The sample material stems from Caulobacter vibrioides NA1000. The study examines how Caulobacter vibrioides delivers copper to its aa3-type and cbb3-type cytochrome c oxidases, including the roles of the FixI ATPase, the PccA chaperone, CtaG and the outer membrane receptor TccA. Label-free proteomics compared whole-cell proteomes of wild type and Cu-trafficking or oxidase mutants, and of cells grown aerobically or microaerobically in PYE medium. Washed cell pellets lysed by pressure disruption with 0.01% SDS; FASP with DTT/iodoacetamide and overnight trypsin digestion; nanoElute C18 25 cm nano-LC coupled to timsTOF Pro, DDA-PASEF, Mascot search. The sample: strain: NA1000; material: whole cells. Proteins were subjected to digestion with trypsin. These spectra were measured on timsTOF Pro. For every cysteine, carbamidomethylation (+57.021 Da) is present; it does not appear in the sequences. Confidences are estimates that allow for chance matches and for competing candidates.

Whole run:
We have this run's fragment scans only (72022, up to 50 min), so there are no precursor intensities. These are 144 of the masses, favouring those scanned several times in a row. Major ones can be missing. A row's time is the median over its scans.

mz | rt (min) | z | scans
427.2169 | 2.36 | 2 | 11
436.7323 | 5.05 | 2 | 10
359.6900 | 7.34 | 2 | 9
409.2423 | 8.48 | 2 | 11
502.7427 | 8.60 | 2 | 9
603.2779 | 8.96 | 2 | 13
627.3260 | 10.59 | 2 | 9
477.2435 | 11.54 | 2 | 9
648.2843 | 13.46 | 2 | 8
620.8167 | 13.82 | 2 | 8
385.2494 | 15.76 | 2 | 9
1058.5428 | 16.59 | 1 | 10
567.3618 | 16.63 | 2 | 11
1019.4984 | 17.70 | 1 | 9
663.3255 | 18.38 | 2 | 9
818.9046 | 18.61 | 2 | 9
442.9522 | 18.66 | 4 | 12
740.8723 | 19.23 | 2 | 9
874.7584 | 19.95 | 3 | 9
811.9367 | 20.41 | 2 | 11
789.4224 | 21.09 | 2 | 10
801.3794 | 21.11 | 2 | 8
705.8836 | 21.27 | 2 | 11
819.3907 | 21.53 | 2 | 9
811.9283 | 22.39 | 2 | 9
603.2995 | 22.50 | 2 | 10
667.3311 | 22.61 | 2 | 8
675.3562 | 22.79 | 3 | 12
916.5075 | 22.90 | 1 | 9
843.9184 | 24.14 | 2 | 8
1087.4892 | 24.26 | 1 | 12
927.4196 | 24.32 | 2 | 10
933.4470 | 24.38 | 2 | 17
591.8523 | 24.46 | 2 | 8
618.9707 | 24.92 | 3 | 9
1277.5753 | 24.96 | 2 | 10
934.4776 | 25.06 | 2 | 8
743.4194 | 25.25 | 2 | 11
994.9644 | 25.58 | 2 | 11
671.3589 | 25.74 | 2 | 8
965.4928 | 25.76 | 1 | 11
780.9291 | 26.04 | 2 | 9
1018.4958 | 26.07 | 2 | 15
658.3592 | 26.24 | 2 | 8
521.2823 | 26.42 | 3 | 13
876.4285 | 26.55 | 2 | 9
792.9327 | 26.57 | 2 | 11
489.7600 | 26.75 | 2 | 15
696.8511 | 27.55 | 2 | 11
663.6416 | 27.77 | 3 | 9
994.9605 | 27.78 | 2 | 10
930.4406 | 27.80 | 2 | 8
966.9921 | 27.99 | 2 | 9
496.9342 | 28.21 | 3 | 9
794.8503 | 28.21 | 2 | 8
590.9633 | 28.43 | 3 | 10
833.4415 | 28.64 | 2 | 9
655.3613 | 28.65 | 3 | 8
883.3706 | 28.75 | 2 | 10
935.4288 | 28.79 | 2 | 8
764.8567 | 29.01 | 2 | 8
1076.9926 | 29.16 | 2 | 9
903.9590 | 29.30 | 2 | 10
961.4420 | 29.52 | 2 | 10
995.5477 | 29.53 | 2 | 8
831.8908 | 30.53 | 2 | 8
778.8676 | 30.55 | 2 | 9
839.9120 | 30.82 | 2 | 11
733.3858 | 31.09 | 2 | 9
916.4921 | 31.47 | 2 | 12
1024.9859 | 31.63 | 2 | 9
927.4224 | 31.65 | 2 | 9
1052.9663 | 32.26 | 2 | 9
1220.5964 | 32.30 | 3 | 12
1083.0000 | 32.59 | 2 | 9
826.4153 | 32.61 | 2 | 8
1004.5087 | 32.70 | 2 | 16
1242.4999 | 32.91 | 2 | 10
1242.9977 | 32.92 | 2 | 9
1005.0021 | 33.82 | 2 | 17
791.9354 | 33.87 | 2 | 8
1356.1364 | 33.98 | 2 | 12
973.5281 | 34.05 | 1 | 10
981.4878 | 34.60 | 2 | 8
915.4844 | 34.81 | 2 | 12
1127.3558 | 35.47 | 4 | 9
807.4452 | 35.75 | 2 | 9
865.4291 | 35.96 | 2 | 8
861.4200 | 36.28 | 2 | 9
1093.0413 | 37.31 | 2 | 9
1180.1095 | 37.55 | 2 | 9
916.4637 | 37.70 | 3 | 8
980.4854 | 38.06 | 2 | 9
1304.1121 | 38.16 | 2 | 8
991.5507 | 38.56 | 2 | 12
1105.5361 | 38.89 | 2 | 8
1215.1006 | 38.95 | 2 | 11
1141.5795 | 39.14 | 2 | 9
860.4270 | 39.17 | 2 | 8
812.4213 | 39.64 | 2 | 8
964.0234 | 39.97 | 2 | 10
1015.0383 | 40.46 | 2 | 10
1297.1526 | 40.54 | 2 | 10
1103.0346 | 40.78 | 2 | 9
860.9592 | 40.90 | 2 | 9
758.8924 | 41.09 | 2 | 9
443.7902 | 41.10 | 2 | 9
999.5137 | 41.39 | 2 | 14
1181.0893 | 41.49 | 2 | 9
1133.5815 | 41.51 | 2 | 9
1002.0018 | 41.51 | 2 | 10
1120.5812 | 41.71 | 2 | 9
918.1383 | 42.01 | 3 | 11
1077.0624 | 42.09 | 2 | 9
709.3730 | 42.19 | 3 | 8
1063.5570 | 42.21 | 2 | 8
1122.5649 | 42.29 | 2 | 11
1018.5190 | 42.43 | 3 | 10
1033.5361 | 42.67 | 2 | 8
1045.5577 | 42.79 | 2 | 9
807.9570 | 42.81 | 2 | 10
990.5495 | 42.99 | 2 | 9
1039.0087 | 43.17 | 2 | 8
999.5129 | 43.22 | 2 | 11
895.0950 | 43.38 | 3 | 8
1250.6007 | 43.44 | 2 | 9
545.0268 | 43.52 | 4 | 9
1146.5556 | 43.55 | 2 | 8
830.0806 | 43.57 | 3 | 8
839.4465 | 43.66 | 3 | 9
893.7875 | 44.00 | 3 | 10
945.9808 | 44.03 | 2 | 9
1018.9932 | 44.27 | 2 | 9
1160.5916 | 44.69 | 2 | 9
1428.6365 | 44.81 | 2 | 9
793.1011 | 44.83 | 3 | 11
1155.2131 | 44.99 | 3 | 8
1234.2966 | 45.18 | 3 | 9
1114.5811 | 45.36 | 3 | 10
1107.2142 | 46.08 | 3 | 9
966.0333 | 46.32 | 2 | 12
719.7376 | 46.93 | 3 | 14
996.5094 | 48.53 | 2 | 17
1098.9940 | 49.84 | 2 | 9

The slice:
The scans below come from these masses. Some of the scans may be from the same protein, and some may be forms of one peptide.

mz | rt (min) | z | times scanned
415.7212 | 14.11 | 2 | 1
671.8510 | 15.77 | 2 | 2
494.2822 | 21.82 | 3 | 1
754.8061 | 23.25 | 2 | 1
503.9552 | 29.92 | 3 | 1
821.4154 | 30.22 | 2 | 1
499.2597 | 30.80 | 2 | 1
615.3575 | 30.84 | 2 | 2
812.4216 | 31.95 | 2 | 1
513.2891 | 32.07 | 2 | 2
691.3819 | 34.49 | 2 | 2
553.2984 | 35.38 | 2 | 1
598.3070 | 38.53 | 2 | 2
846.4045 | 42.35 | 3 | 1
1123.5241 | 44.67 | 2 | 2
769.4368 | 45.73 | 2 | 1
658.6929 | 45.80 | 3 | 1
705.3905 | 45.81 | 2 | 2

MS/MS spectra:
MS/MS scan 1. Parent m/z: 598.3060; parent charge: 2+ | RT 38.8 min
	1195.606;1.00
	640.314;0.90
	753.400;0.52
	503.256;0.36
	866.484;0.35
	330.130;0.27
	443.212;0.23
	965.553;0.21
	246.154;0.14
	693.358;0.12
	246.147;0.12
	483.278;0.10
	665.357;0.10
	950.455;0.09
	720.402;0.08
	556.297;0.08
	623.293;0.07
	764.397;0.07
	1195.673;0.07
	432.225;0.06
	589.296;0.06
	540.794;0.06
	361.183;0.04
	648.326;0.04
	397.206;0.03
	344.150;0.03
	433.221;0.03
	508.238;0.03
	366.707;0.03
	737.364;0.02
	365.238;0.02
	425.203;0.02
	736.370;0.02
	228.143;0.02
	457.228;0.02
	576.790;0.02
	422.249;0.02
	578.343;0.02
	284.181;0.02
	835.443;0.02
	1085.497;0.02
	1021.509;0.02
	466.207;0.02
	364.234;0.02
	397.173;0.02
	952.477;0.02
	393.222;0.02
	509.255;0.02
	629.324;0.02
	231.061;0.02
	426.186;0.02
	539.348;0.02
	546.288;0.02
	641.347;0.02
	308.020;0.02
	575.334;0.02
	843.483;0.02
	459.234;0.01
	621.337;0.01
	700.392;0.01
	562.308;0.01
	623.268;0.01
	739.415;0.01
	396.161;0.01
Assignment: DDVLLHAADAR
Probability: 99%
From: DNA gyrase subunit B (gyrB, B8GXQ0)
Matched peaks: [(231.061, "b(2)"), (246.154, "y(2)"), (330.130, "b(3)"), (361.183, "y(3)"), (364.234, "int(LLH)"), (393.222, "int(LHAA)"), (425.203, "b(4)-H2O"), (432.225, "y(4)"), (443.212, "b(4)"), (483.278, "y(9)++"), (503.256, "y(5)"), (540.794, "y(10)++"), (556.297, "b(5)"), (589.296, "precursor-H2O++"), (623.293, "y(6)-NH3"), (640.314, "y(6)"), (665.357, "a(6)"), (693.358, "b(6)"), (736.370, "y(7)-NH3"), (753.400, "y(7)"), (764.397, "b(7)"), (835.443, "b(8)"), (866.484, "y(8)"), (950.455, "b(9)"), (965.553, "y(9)"), (1021.509, "b(10)"), (1195.606, "precursor")]

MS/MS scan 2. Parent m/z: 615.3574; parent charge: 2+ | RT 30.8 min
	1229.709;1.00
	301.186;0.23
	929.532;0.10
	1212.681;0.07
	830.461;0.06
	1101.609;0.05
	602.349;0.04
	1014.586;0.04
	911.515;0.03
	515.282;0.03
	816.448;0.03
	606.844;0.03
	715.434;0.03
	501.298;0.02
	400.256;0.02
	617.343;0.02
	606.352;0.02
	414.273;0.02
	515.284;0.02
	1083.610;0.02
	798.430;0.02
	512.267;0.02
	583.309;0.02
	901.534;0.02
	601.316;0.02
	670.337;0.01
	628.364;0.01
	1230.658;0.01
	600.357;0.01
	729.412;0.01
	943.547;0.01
Assignment: KSALDITSLPGK
Probability: 99%
From: DNA gyrase subunit B (gyrB, B8GXQ0)
Matched peaks: [(301.186, "y(3)"), (400.256, "b(4)"), (414.273, "y(4)"), (501.298, "y(5)"), (515.282, "b(5)"), (602.349, "y(6)"), (606.352, "precursor-H2O++"), (606.844, "precursor-NH3++"), (628.364, "b(6)"), (715.434, "y(7)"), (729.412, "b(7)"), (798.430, "b(8)-H2O"), (816.448, "b(8)"), (830.461, "y(8)"), (901.534, "a(9)"), (911.515, "b(9)-H2O"), (929.532, "b(9)"), (943.547, "y(9)"), (1014.586, "y(10)"), (1083.610, "b(11)"), (1101.609, "y(11)"), (1229.709, "precursor")]

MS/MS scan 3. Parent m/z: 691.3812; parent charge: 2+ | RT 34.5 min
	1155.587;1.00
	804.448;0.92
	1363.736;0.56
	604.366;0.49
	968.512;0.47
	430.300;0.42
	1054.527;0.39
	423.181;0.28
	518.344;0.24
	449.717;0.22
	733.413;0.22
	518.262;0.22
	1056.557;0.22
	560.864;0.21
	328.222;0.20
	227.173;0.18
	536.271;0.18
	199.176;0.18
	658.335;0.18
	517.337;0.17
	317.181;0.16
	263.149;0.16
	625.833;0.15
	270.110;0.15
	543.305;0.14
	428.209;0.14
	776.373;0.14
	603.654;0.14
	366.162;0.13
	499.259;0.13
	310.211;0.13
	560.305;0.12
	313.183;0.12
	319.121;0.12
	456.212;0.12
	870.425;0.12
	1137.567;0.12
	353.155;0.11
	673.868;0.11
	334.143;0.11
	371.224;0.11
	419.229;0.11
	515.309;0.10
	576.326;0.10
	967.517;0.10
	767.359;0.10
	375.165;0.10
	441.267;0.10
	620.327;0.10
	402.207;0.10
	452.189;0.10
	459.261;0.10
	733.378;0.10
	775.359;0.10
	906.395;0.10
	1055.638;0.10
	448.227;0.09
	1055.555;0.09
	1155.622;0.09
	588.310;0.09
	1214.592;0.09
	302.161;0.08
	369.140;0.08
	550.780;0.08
Assignment: IITSYAESSGILK
Probability: 99%
From: DNA gyrase subunit B (gyrB, B8GXQ0)
Matched peaks: [(227.173, "b(2)"), (310.211, "b(3)-H2O"), (328.222, "b(3)"), (430.300, "y(4)"), (517.337, "y(5)"), (560.305, "b(5)-H2O"), (604.366, "y(6)"), (625.833, "y(12)-H2O++"), (733.413, "y(7)"), (804.448, "y(8)"), (967.517, "y(9)"), (1054.527, "y(10)"), (1137.567, "y(11)-H2O"), (1155.587, "y(11)")]

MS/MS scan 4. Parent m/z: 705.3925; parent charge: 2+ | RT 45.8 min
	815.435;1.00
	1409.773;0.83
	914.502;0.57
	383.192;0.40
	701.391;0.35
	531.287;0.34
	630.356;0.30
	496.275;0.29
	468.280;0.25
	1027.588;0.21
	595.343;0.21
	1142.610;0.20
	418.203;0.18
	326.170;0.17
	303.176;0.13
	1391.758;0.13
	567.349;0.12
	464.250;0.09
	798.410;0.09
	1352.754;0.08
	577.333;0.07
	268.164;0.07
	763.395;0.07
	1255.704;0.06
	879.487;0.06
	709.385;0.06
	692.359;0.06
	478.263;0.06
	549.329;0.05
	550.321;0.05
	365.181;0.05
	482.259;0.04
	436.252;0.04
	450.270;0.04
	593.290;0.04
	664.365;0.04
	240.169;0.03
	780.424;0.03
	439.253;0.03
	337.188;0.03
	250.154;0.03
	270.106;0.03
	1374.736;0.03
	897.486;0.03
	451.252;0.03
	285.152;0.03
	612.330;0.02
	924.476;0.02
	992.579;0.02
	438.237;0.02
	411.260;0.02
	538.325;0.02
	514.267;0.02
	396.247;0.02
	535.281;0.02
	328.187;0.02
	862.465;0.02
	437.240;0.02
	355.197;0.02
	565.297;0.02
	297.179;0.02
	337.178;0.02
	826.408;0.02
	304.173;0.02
Assignment: GPLDLVNAVLDAGR
Probability: 99%
From: DNA gyrase subunit B (gyrB, B8GXQ0)
Matched peaks: [(240.169, "a(3)"), (250.154, "b(3)-H2O"), (268.164, "b(3)"), (303.176, "y(3)"), (326.170, "int(PLD)"), (328.187, "int(DLV)"), (355.197, "a(4)"), (365.181, "b(4)-H2O"), (383.192, "b(4)"), (418.203, "y(4)"), (439.253, "int(PLDL)"), (468.280, "a(5)"), (478.263, "b(5)-H2O"), (496.275, "b(5)"), (531.287, "y(5)"), (538.325, "int(PLDLV)"), (567.349, "a(6)"), (577.333, "b(6)-H2O"), (595.343, "b(6)"), (630.356, "y(6)"), (692.359, "b(7)-NH3"), (701.391, "y(7)"), (709.385, "b(7)"), (763.395, "b(8)-NH3"), (780.424, "b(8)"), (798.410, "y(8)-NH3"), (815.435, "y(8)"), (862.465, "b(9)-NH3"), (879.487, "b(9)"), (914.502, "y(9)"), (992.579, "b(10)"), (1027.588, "y(10)"), (1142.610, "y(11)"), (1255.704, "y(12)"), (1352.754, "y(13)"), (1409.773, "precursor")]

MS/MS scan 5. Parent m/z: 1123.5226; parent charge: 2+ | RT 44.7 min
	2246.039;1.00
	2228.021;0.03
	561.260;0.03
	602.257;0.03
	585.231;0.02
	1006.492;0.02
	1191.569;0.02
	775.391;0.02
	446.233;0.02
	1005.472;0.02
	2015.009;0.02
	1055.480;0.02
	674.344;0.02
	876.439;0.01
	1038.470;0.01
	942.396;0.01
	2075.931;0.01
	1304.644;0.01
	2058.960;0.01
Assignment: GLGEMNPDQLWETTLDAEAR
Probability: 99%
From: DNA gyrase subunit B (gyrB, B8GXQ0)
Matched peaks: [(446.233, "y(4)"), (561.260, "y(5)"), (585.231, "b(6)-NH3"), (602.257, "b(6)"), (674.344, "y(6)"), (775.391, "y(7)"), (876.439, "y(8)"), (942.396, "b(9)"), (1005.472, "y(9)"), (1038.470, "y(18)++"), (1055.480, "b(10)"), (1191.569, "y(10)"), (1304.644, "y(11)"), (2075.931, "y(18)"), (2246.039, "precursor")]

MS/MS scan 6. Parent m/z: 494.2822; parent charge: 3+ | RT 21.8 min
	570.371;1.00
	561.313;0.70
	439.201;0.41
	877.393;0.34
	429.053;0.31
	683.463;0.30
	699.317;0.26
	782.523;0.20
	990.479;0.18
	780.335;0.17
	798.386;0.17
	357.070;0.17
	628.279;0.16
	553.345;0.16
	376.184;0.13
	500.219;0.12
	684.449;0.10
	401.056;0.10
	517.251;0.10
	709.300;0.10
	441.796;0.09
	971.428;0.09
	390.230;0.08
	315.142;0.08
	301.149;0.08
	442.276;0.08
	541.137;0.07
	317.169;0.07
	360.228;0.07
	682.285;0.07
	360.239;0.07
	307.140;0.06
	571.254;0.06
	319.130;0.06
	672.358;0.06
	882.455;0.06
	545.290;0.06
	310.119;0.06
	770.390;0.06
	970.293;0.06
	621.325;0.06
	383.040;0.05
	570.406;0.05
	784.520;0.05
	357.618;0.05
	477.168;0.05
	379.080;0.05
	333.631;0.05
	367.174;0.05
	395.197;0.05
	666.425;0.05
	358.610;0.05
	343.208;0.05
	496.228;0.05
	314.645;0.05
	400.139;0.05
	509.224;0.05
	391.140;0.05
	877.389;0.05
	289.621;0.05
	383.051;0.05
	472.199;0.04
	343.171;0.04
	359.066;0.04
Assignment: NRDNQAVLPLRGK
Probability: 99%
From: DNA gyrase subunit B (gyrB, B8GXQ0)
Matched peaks: [(314.645, "b(5)++"), (343.208, "y(3)-NH3"), (360.239, "y(3)"), (500.219, "b(4)"), (553.345, "y(5)-NH3"), (561.313, "b(10)++"), (570.371, "y(5)"), (628.279, "b(5)"), (666.425, "y(6)-NH3"), (682.285, "b(6)-NH3"), (683.463, "y(6)"), (699.317, "b(6)"), (770.390, "a(7)"), (782.523, "y(7)"), (798.386, "b(7)")]

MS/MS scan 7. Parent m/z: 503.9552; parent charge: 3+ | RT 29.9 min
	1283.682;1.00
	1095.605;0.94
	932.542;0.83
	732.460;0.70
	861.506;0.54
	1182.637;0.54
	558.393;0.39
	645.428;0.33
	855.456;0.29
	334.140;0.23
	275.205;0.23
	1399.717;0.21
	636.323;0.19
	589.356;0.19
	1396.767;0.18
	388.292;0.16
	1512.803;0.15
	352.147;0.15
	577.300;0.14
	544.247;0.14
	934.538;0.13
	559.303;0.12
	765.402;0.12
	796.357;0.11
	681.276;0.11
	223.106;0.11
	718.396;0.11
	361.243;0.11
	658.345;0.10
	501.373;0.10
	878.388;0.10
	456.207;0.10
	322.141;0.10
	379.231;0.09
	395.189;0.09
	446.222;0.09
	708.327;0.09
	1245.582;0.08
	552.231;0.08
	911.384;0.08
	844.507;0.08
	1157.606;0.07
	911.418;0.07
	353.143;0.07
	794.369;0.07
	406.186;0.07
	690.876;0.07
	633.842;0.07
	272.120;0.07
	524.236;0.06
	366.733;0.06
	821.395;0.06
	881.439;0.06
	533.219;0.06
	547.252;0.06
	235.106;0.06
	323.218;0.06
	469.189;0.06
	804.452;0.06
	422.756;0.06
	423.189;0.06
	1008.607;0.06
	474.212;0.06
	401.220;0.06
Relative to scan 3, the neutral mass is about 128.10 Da heavier. Moved by the same mass: that scan's y(4) to 558.393 (y(5) here), y(5) to 645.428 (y(6) here), y(6) to 732.460 (y(7) here), y(7) to 861.506 (y(8) here), y(8) to 932.542 (y(9) here).
Assignment: IITSYAESSGILKK
Probability: 99%
From: DNA gyrase subunit B (gyrB, B8GXQ0)
Matched peaks: [(235.106, "int(YA)"), (275.205, "y(2)"), (322.141, "int(SYA)"), (323.218, "y(6)++"), (334.140, "int(TSY-H2O)"), (352.147, "int(TSY)"), (366.733, "y(7)++"), (388.292, "y(3)"), (423.189, "int(TSYA)"), (501.373, "y(4)"), (558.393, "y(5)"), (645.428, "y(6)"), (732.460, "y(7)"), (861.506, "y(8)"), (932.542, "y(9)"), (1095.605, "y(10)"), (1182.637, "y(11)"), (1283.682, "y(12)"), (1396.767, "y(13)")]
Apparently also in the isolation window: LKDVAMHELDLTK [z=3] - y(3) 361.243, y(5) 589.356, y(6) 718.396, y(7) 855.456, y(12) 1399.717

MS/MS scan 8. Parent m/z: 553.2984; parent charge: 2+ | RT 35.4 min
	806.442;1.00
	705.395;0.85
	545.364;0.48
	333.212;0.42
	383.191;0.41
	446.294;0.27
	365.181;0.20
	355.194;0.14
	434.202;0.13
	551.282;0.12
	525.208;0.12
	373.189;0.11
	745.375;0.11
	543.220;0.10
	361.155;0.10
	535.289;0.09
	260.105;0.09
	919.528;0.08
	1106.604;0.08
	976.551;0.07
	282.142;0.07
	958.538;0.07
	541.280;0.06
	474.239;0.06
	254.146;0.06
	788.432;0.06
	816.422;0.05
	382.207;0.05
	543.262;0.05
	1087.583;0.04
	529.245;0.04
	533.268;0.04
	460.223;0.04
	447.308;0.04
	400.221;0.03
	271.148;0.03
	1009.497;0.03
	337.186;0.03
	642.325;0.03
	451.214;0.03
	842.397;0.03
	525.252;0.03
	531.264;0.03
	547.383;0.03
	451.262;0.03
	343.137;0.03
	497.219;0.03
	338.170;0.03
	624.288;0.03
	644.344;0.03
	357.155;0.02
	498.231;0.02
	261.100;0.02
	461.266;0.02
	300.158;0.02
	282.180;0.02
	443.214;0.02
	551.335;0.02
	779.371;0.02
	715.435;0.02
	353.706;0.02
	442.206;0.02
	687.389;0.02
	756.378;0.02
Assignment: EGLTCVLSVK
Probability: 99%
From: DNA gyrase subunit B (gyrB, B8GXQ0)
Matched peaks: [(260.105, "int(CV)"), (282.142, "b(3)-H2O"), (300.158, "b(3)"), (333.212, "y(3)"), (361.155, "int(TCV)"), (373.189, "int(CVL)"), (383.191, "b(4)-H2O"), (446.294, "y(4)"), (451.262, "y(8)-H2O++"), (460.223, "int(CVLS)"), (474.239, "int(LTCV)"), (543.220, "b(5)-H2O"), (545.364, "y(5)"), (687.389, "y(6)-H2O"), (705.395, "y(6)"), (788.432, "y(7)-H2O"), (806.442, "y(7)"), (842.397, "b(8)-H2O"), (919.528, "y(8)"), (958.538, "y(9)-H2O"), (976.551, "y(9)")]

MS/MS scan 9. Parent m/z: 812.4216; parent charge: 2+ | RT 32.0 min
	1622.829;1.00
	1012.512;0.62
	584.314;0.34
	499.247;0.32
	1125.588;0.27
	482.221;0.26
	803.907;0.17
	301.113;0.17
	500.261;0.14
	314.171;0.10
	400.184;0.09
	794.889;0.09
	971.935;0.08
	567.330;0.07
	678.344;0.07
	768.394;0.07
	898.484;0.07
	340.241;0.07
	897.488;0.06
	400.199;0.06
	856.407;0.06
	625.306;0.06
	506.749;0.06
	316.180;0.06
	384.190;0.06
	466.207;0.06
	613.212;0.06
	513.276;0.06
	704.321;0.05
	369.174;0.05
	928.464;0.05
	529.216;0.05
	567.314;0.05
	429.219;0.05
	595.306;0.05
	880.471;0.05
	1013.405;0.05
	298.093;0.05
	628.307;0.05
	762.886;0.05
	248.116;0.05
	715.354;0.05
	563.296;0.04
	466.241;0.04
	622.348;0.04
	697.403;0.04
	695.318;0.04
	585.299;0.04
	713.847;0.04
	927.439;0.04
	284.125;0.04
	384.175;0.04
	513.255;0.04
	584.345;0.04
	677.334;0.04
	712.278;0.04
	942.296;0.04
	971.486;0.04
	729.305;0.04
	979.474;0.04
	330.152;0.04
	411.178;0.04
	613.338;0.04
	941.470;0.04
Assignment: VVDNAIDEALAGHATK
Probability: 99%
From: DNA gyrase subunit B (gyrB, B8GXQ0)
Matched peaks: [(301.113, "int(DNA)"), (314.171, "b(3)"), (400.184, "int(VDNA)"), (482.221, "b(5)-NH3"), (499.247, "b(5)"), (506.749, "y(10)++"), (513.276, "y(5)"), (563.296, "y(11)++"), (584.314, "y(6)"), (595.306, "b(6)-NH3"), (697.403, "y(7)"), (762.886, "y(15)++"), (803.907, "precursor-NH3++"), (856.407, "b(8)"), (897.488, "y(9)"), (898.484, "y(9) M+1"), (927.439, "b(9)"), (1012.512, "y(10)"), (1125.588, "y(11)")]

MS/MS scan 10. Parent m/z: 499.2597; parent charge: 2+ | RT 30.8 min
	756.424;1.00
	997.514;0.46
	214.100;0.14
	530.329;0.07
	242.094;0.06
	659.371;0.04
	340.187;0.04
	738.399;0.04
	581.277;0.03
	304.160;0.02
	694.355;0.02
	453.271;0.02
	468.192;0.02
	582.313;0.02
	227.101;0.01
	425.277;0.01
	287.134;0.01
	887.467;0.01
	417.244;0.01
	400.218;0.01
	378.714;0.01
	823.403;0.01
Assignment: not identified

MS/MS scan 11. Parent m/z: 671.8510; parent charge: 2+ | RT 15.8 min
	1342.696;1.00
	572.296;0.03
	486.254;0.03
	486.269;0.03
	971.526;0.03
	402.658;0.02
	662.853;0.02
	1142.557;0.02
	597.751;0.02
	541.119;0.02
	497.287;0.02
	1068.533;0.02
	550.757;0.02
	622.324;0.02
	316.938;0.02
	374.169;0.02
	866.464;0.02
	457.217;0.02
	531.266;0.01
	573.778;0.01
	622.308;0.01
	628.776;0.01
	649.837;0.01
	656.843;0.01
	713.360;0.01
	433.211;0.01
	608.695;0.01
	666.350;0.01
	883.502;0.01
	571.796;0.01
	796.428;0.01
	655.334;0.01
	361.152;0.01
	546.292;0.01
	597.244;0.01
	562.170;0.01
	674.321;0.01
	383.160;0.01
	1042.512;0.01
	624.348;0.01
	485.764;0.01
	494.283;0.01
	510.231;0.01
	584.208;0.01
Assignment: VTGDSPVRTEGPK
Probability: 90%
From: DNA gyrase subunit B (gyrB, B8GXQ0)
Matched peaks: [(485.764, "y(9)++"), (571.796, "y(11)++"), (622.324, "y(12)++"), (662.853, "precursor-H2O++"), (866.464, "y(8)-NH3"), (883.502, "y(8)"), (1042.512, "b(10)"), (1068.533, "y(10)-NH3"), (1342.696, "precursor")]

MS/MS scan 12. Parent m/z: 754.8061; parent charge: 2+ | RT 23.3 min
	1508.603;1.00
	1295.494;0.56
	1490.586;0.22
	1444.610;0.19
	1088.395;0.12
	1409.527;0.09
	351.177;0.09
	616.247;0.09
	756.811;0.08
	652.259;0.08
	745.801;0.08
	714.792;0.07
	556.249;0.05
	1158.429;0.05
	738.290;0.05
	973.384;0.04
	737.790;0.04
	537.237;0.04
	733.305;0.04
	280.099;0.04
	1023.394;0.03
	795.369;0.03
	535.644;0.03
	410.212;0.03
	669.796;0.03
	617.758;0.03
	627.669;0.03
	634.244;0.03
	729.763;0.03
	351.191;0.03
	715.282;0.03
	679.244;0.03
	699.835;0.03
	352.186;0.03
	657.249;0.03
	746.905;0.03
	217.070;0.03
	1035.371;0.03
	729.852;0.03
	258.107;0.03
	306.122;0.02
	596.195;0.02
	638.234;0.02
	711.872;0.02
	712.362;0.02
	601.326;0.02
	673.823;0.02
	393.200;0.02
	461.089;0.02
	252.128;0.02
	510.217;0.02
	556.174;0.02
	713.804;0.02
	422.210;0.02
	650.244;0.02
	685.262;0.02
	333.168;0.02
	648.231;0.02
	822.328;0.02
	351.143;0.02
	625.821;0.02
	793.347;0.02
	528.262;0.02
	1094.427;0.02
Assignment: VNHADDADDM[Oxidation]FSR
Probability: 99%
From: DNA gyrase subunit B (gyrB, B8GXQ0)
Matched peaks: [(333.168, "b(3)-H2O"), (351.177, "b(3)"), (422.210, "b(4)"), (537.237, "b(5)"), (556.249, "y(4)"), (634.244, "b(6)-H2O"), (652.259, "b(6)"), (745.801, "precursor-H2O++"), (1023.394, "y(9)-CH4SO"), (1094.427, "y(10)-CH4SO"), (1158.429, "y(10)"), (1295.494, "y(11)"), (1409.527, "y(12)"), (1508.603, "precursor")]

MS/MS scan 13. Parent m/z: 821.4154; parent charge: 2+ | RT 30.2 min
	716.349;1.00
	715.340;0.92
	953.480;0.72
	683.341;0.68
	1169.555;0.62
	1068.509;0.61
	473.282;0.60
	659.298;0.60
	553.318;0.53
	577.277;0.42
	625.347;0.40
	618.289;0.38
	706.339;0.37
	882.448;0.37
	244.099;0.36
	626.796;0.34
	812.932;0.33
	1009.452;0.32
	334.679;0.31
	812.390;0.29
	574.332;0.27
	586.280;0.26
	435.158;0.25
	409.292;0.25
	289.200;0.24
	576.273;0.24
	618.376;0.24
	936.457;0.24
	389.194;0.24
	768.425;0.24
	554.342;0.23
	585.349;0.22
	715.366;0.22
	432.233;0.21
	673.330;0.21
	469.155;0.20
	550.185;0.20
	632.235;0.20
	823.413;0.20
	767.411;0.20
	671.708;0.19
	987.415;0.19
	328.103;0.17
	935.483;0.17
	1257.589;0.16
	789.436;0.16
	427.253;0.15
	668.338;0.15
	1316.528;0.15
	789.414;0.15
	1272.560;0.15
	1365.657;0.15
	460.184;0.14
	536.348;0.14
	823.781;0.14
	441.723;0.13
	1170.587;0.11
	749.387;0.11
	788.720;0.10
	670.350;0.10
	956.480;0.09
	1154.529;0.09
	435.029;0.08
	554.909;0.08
Assignment: IVLM[Oxidation]TDADVDGAHIR
Probability: 99%
From: DNA gyrase subunit B (gyrB, B8GXQ0)
Matched peaks: [(435.158, "int(M[Oxidation]TDA)"), (441.723, "y(8)++"), (473.282, "b(4)"), (553.318, "y(5)"), (574.332, "b(5)"), (576.273, "y(11)-H2O++"), (668.338, "y(6)"), (683.341, "y(13)-CH4SO++"), (706.339, "y(13)-H2O++"), (715.340, "y(13)++"), (767.411, "y(7)"), (789.414, "precursor-CH4SO++"), (882.448, "y(8)"), (935.483, "y(9)-H2O"), (936.457, "y(9)-NH3"), (953.480, "y(9)"), (956.480, "b(9)-H2O"), (1068.509, "y(10)"), (1169.555, "y(11)")]

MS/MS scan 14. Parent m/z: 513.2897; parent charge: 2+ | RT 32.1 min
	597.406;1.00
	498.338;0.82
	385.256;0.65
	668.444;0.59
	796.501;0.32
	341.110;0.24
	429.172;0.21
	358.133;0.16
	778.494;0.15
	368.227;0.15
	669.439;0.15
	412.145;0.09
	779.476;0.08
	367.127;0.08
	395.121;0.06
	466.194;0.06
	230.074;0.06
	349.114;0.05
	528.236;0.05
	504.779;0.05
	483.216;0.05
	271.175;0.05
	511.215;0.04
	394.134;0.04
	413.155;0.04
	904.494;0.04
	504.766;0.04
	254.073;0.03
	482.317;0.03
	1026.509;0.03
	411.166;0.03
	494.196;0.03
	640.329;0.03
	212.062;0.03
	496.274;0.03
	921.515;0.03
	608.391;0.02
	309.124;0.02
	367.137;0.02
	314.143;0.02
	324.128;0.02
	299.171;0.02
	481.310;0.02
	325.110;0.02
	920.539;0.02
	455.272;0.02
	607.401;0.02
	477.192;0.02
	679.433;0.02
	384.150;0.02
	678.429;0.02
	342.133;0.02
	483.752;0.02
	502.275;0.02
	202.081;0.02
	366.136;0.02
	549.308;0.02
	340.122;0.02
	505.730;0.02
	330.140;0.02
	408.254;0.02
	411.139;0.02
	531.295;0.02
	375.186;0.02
Assignment: DNQAVLPLR
Probability: 99%
From: DNA gyrase subunit B (gyrB, B8GXQ0)
Matched peaks: [(202.081, "a(2)"), (230.074, "b(2)"), (271.175, "y(2)-NH3"), (299.171, "int(QAV)"), (314.143, "int(NQA)"), (330.140, "a(3)"), (340.122, "b(3)-H2O"), (341.110, "b(3)-NH3"), (358.133, "b(3)"), (368.227, "y(3)-NH3"), (385.256, "y(3)"), (411.166, "b(4)-H2O"), (412.145, "b(4)-NH3"), (429.172, "b(4)"), (481.310, "y(4)-NH3"), (498.338, "y(4)"), (504.779, "precursor-NH3++"), (511.215, "b(5)-NH3"), (528.236, "b(5)"), (597.406, "y(5)"), (668.444, "y(6)"), (779.476, "y(7)-NH3"), (796.501, "y(7)")]

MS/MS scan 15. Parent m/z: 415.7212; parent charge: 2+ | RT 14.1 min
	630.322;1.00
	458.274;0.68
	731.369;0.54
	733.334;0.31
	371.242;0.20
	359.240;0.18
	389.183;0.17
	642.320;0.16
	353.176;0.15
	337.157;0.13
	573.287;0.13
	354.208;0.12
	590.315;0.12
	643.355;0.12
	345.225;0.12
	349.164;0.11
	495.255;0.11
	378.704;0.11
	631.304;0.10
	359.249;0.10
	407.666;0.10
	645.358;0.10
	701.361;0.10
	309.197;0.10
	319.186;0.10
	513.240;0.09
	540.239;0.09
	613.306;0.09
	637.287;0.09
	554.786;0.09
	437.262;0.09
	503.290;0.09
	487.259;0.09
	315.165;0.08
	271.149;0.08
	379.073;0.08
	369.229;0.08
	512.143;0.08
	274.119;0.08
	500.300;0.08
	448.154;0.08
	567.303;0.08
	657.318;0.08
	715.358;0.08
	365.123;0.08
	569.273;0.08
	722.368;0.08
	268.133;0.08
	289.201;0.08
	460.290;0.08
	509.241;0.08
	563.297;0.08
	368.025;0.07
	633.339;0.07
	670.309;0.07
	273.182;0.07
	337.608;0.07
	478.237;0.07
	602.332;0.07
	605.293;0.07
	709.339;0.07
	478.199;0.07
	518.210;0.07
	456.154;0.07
Assignment: VTGDSPVR
Probability: 95%
From: DNA gyrase subunit B (gyrB, B8GXQ0)
Matched peaks: [(354.208, "y(3)-NH3"), (371.242, "y(3)"), (458.274, "y(4)"), (630.322, "y(6)"), (731.369, "y(7)")]

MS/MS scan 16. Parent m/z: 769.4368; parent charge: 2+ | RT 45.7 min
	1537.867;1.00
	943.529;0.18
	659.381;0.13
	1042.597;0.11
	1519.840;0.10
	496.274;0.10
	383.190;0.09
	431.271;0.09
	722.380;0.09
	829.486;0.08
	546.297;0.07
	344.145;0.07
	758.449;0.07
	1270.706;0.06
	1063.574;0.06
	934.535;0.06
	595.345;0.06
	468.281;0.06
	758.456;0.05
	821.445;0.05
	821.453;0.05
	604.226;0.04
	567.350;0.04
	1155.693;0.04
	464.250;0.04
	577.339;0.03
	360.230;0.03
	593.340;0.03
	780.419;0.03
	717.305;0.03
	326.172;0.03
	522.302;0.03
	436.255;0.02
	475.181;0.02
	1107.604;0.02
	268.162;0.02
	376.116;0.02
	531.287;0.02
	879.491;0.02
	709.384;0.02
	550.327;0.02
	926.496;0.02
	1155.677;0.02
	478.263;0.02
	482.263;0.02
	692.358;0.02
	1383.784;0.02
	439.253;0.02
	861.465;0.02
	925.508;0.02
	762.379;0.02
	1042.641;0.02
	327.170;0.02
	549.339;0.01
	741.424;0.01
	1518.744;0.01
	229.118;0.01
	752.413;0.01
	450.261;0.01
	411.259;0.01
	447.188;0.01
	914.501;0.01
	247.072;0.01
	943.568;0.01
Compared with scan 4, this peptide measures about 128.09 Da heavier. Shared peaks include that scan's b(3), b(4), b(5), b(6), b(7), b(8) and b(9). Moved by the same mass: scan 4's y(3) to 431.271 (y(4) here), y(4) to 546.297 (y(5) here), y(5) to 659.381 (y(6) here), y(6) to 758.449 (y(7) here), y(7) to 829.486 (y(8) here).
Assignment: GPLDLVNAVLDAGRK
Probability: 99%
From: DNA gyrase subunit B (gyrB, B8GXQ0)
Matched peaks: [(268.162, "b(3)"), (326.172, "int(PLD)"), (360.230, "y(3)"), (383.190, "b(4)"), (431.271, "y(4)"), (439.253, "int(PLDL)"), (468.281, "a(5)"), (478.263, "b(5)-H2O"), (496.274, "b(5)"), (546.297, "y(5)"), (567.350, "a(6)"), (577.339, "b(6)-H2O"), (595.345, "b(6)"), (659.381, "y(6)"), (692.358, "b(7)-NH3"), (709.384, "b(7)"), (741.424, "y(7)-NH3"), (758.449, "y(7)"), (780.419, "b(8)"), (829.486, "y(8)"), (879.491, "b(9)"), (925.508, "y(9)-H2O"), (926.496, "y(9)-NH3"), (943.529, "y(9)"), (1042.597, "y(10)"), (1107.604, "b(11)"), (1155.677, "y(11)"), (1270.706, "y(12)"), (1383.784, "y(13)"), (1537.867, "precursor")]

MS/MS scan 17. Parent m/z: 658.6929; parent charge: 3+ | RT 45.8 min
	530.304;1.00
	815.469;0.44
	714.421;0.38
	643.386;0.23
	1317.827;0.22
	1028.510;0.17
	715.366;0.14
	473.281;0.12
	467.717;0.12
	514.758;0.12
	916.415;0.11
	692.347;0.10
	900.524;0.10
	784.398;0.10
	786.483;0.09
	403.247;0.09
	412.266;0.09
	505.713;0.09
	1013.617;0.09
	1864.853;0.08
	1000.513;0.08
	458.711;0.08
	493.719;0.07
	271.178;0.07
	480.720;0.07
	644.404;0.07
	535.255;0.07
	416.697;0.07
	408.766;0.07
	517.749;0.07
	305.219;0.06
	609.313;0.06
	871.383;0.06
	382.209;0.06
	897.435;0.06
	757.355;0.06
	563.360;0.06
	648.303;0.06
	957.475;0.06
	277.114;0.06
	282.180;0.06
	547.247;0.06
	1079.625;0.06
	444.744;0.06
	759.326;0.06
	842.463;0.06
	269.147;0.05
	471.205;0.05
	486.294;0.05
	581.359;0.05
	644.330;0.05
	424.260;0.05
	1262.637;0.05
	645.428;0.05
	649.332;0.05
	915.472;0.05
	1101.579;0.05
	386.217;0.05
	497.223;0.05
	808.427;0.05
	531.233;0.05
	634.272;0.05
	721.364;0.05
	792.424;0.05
Assignment: MLSSDQIGTLITALGAGIGR
Probability: 90%
From: DNA gyrase subunit B (gyrB, B8GXQ0)
Matched peaks: [(473.281, "y(5)"), (530.304, "y(6)"), (643.386, "y(7)"), (714.421, "y(8)"), (757.355, "b(7)-H2O"), (815.469, "y(9)"), (1028.510, "b(10)-H2O")]

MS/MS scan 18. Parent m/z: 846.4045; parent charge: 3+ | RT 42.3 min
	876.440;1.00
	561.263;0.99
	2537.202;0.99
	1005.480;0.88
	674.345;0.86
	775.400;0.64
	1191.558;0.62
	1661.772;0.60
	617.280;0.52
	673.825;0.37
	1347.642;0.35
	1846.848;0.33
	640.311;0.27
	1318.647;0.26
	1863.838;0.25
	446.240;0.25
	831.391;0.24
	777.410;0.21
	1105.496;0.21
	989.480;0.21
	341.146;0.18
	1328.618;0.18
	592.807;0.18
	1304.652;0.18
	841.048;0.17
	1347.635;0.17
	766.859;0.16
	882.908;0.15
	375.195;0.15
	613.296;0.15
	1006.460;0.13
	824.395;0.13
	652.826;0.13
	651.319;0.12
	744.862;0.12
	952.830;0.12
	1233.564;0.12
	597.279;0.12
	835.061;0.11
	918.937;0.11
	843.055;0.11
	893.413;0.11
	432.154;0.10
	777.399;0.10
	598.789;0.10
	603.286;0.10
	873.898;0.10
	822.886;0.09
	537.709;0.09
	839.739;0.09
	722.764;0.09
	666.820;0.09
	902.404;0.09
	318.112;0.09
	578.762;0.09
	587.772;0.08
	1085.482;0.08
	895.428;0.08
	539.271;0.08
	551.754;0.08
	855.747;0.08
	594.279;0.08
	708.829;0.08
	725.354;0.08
Relative to scan 5, this peptide measures about 291.16 Da heavier. The peaks in common include that scan's y(4), y(5), y(6), y(7), y(8), y(9), y(10) and y(11). Shifted by that mass: that scan's b(6) to 893.413 (b(8) here), b(9) to 1233.564 (b(11) here).
Assignment: YKGLGEMNPDQLWETTLDAEAR
Probability: 99%
From: DNA gyrase subunit B (gyrB, B8GXQ0)
Matched peaks: [(318.112, "int(GEM)"), (341.146, "int(PDQ)"), (375.195, "y(3)"), (432.154, "int(GEMN)"), (446.240, "y(4)"), (561.263, "y(5)"), (587.772, "y(10)-NH3++"), (617.280, "b(11)++"), (640.311, "int(PDQLW)"), (652.826, "y(11)++"), (673.825, "b(12)++"), (674.345, "y(6)"), (766.859, "b(13)++"), (775.400, "y(7)"), (822.886, "y(14)++"), (831.391, "b(14)++"), (876.440, "y(8)"), (893.413, "b(8)"), (1005.480, "y(9)"), (1105.496, "b(10)"), (1191.558, "y(10)"), (1233.564, "b(11)"), (1304.652, "y(11)"), (1328.618, "b(12)-H2O"), (1661.772, "b(14)"), (1846.848, "b(16)-NH3"), (1863.838, "b(16)"), (2537.202, "precursor")]

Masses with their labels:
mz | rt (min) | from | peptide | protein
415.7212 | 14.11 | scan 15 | VTGDSPVR | gyrB
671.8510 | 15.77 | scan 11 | VTGDSPVRTEGPK | gyrB
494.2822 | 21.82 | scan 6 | NRDNQAVLPLRGK | gyrB
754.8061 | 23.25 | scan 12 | VNHADDADDM[Oxidation]FSR | gyrB
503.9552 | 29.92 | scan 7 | IITSYAESSGILKK | gyrB
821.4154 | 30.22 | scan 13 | IVLM[Oxidation]TDADVDGAHIR | gyrB
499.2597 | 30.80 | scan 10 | unknown | -
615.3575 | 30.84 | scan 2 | KSALDITSLPGK | gyrB
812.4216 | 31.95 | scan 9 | VVDNAIDEALAGHATK | gyrB
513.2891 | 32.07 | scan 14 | DNQAVLPLR | gyrB
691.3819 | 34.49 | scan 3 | IITSYAESSGILK | gyrB
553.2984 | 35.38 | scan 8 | EGLTCVLSVK | gyrB
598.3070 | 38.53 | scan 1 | DDVLLHAADAR | gyrB
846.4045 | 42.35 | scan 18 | YKGLGEMNPDQLWETTLDAEAR | gyrB
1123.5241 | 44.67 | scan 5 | GLGEMNPDQLWETTLDAEAR | gyrB
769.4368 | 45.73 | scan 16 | GPLDLVNAVLDAGRK | gyrB
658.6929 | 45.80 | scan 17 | MLSSDQIGTLITALGAGIGR | gyrB
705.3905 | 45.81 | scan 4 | GPLDLVNAVLDAGR | gyrB

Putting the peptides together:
- Scans 1, 2, 3, 4, 5, 6, 7, 8, 9, 11, 12, 13, 14, 15, 16, 17 and 18: 17 peptides of DNA gyrase subunit B (gyrB, B8GXQ0). These scans cover residues 48-63, 161-173, 309-322, 334-343, 412-423, 454-466, 478-497, 510-524, 680-690, 720-734, 741-762 and 769-781 of its 805 residues.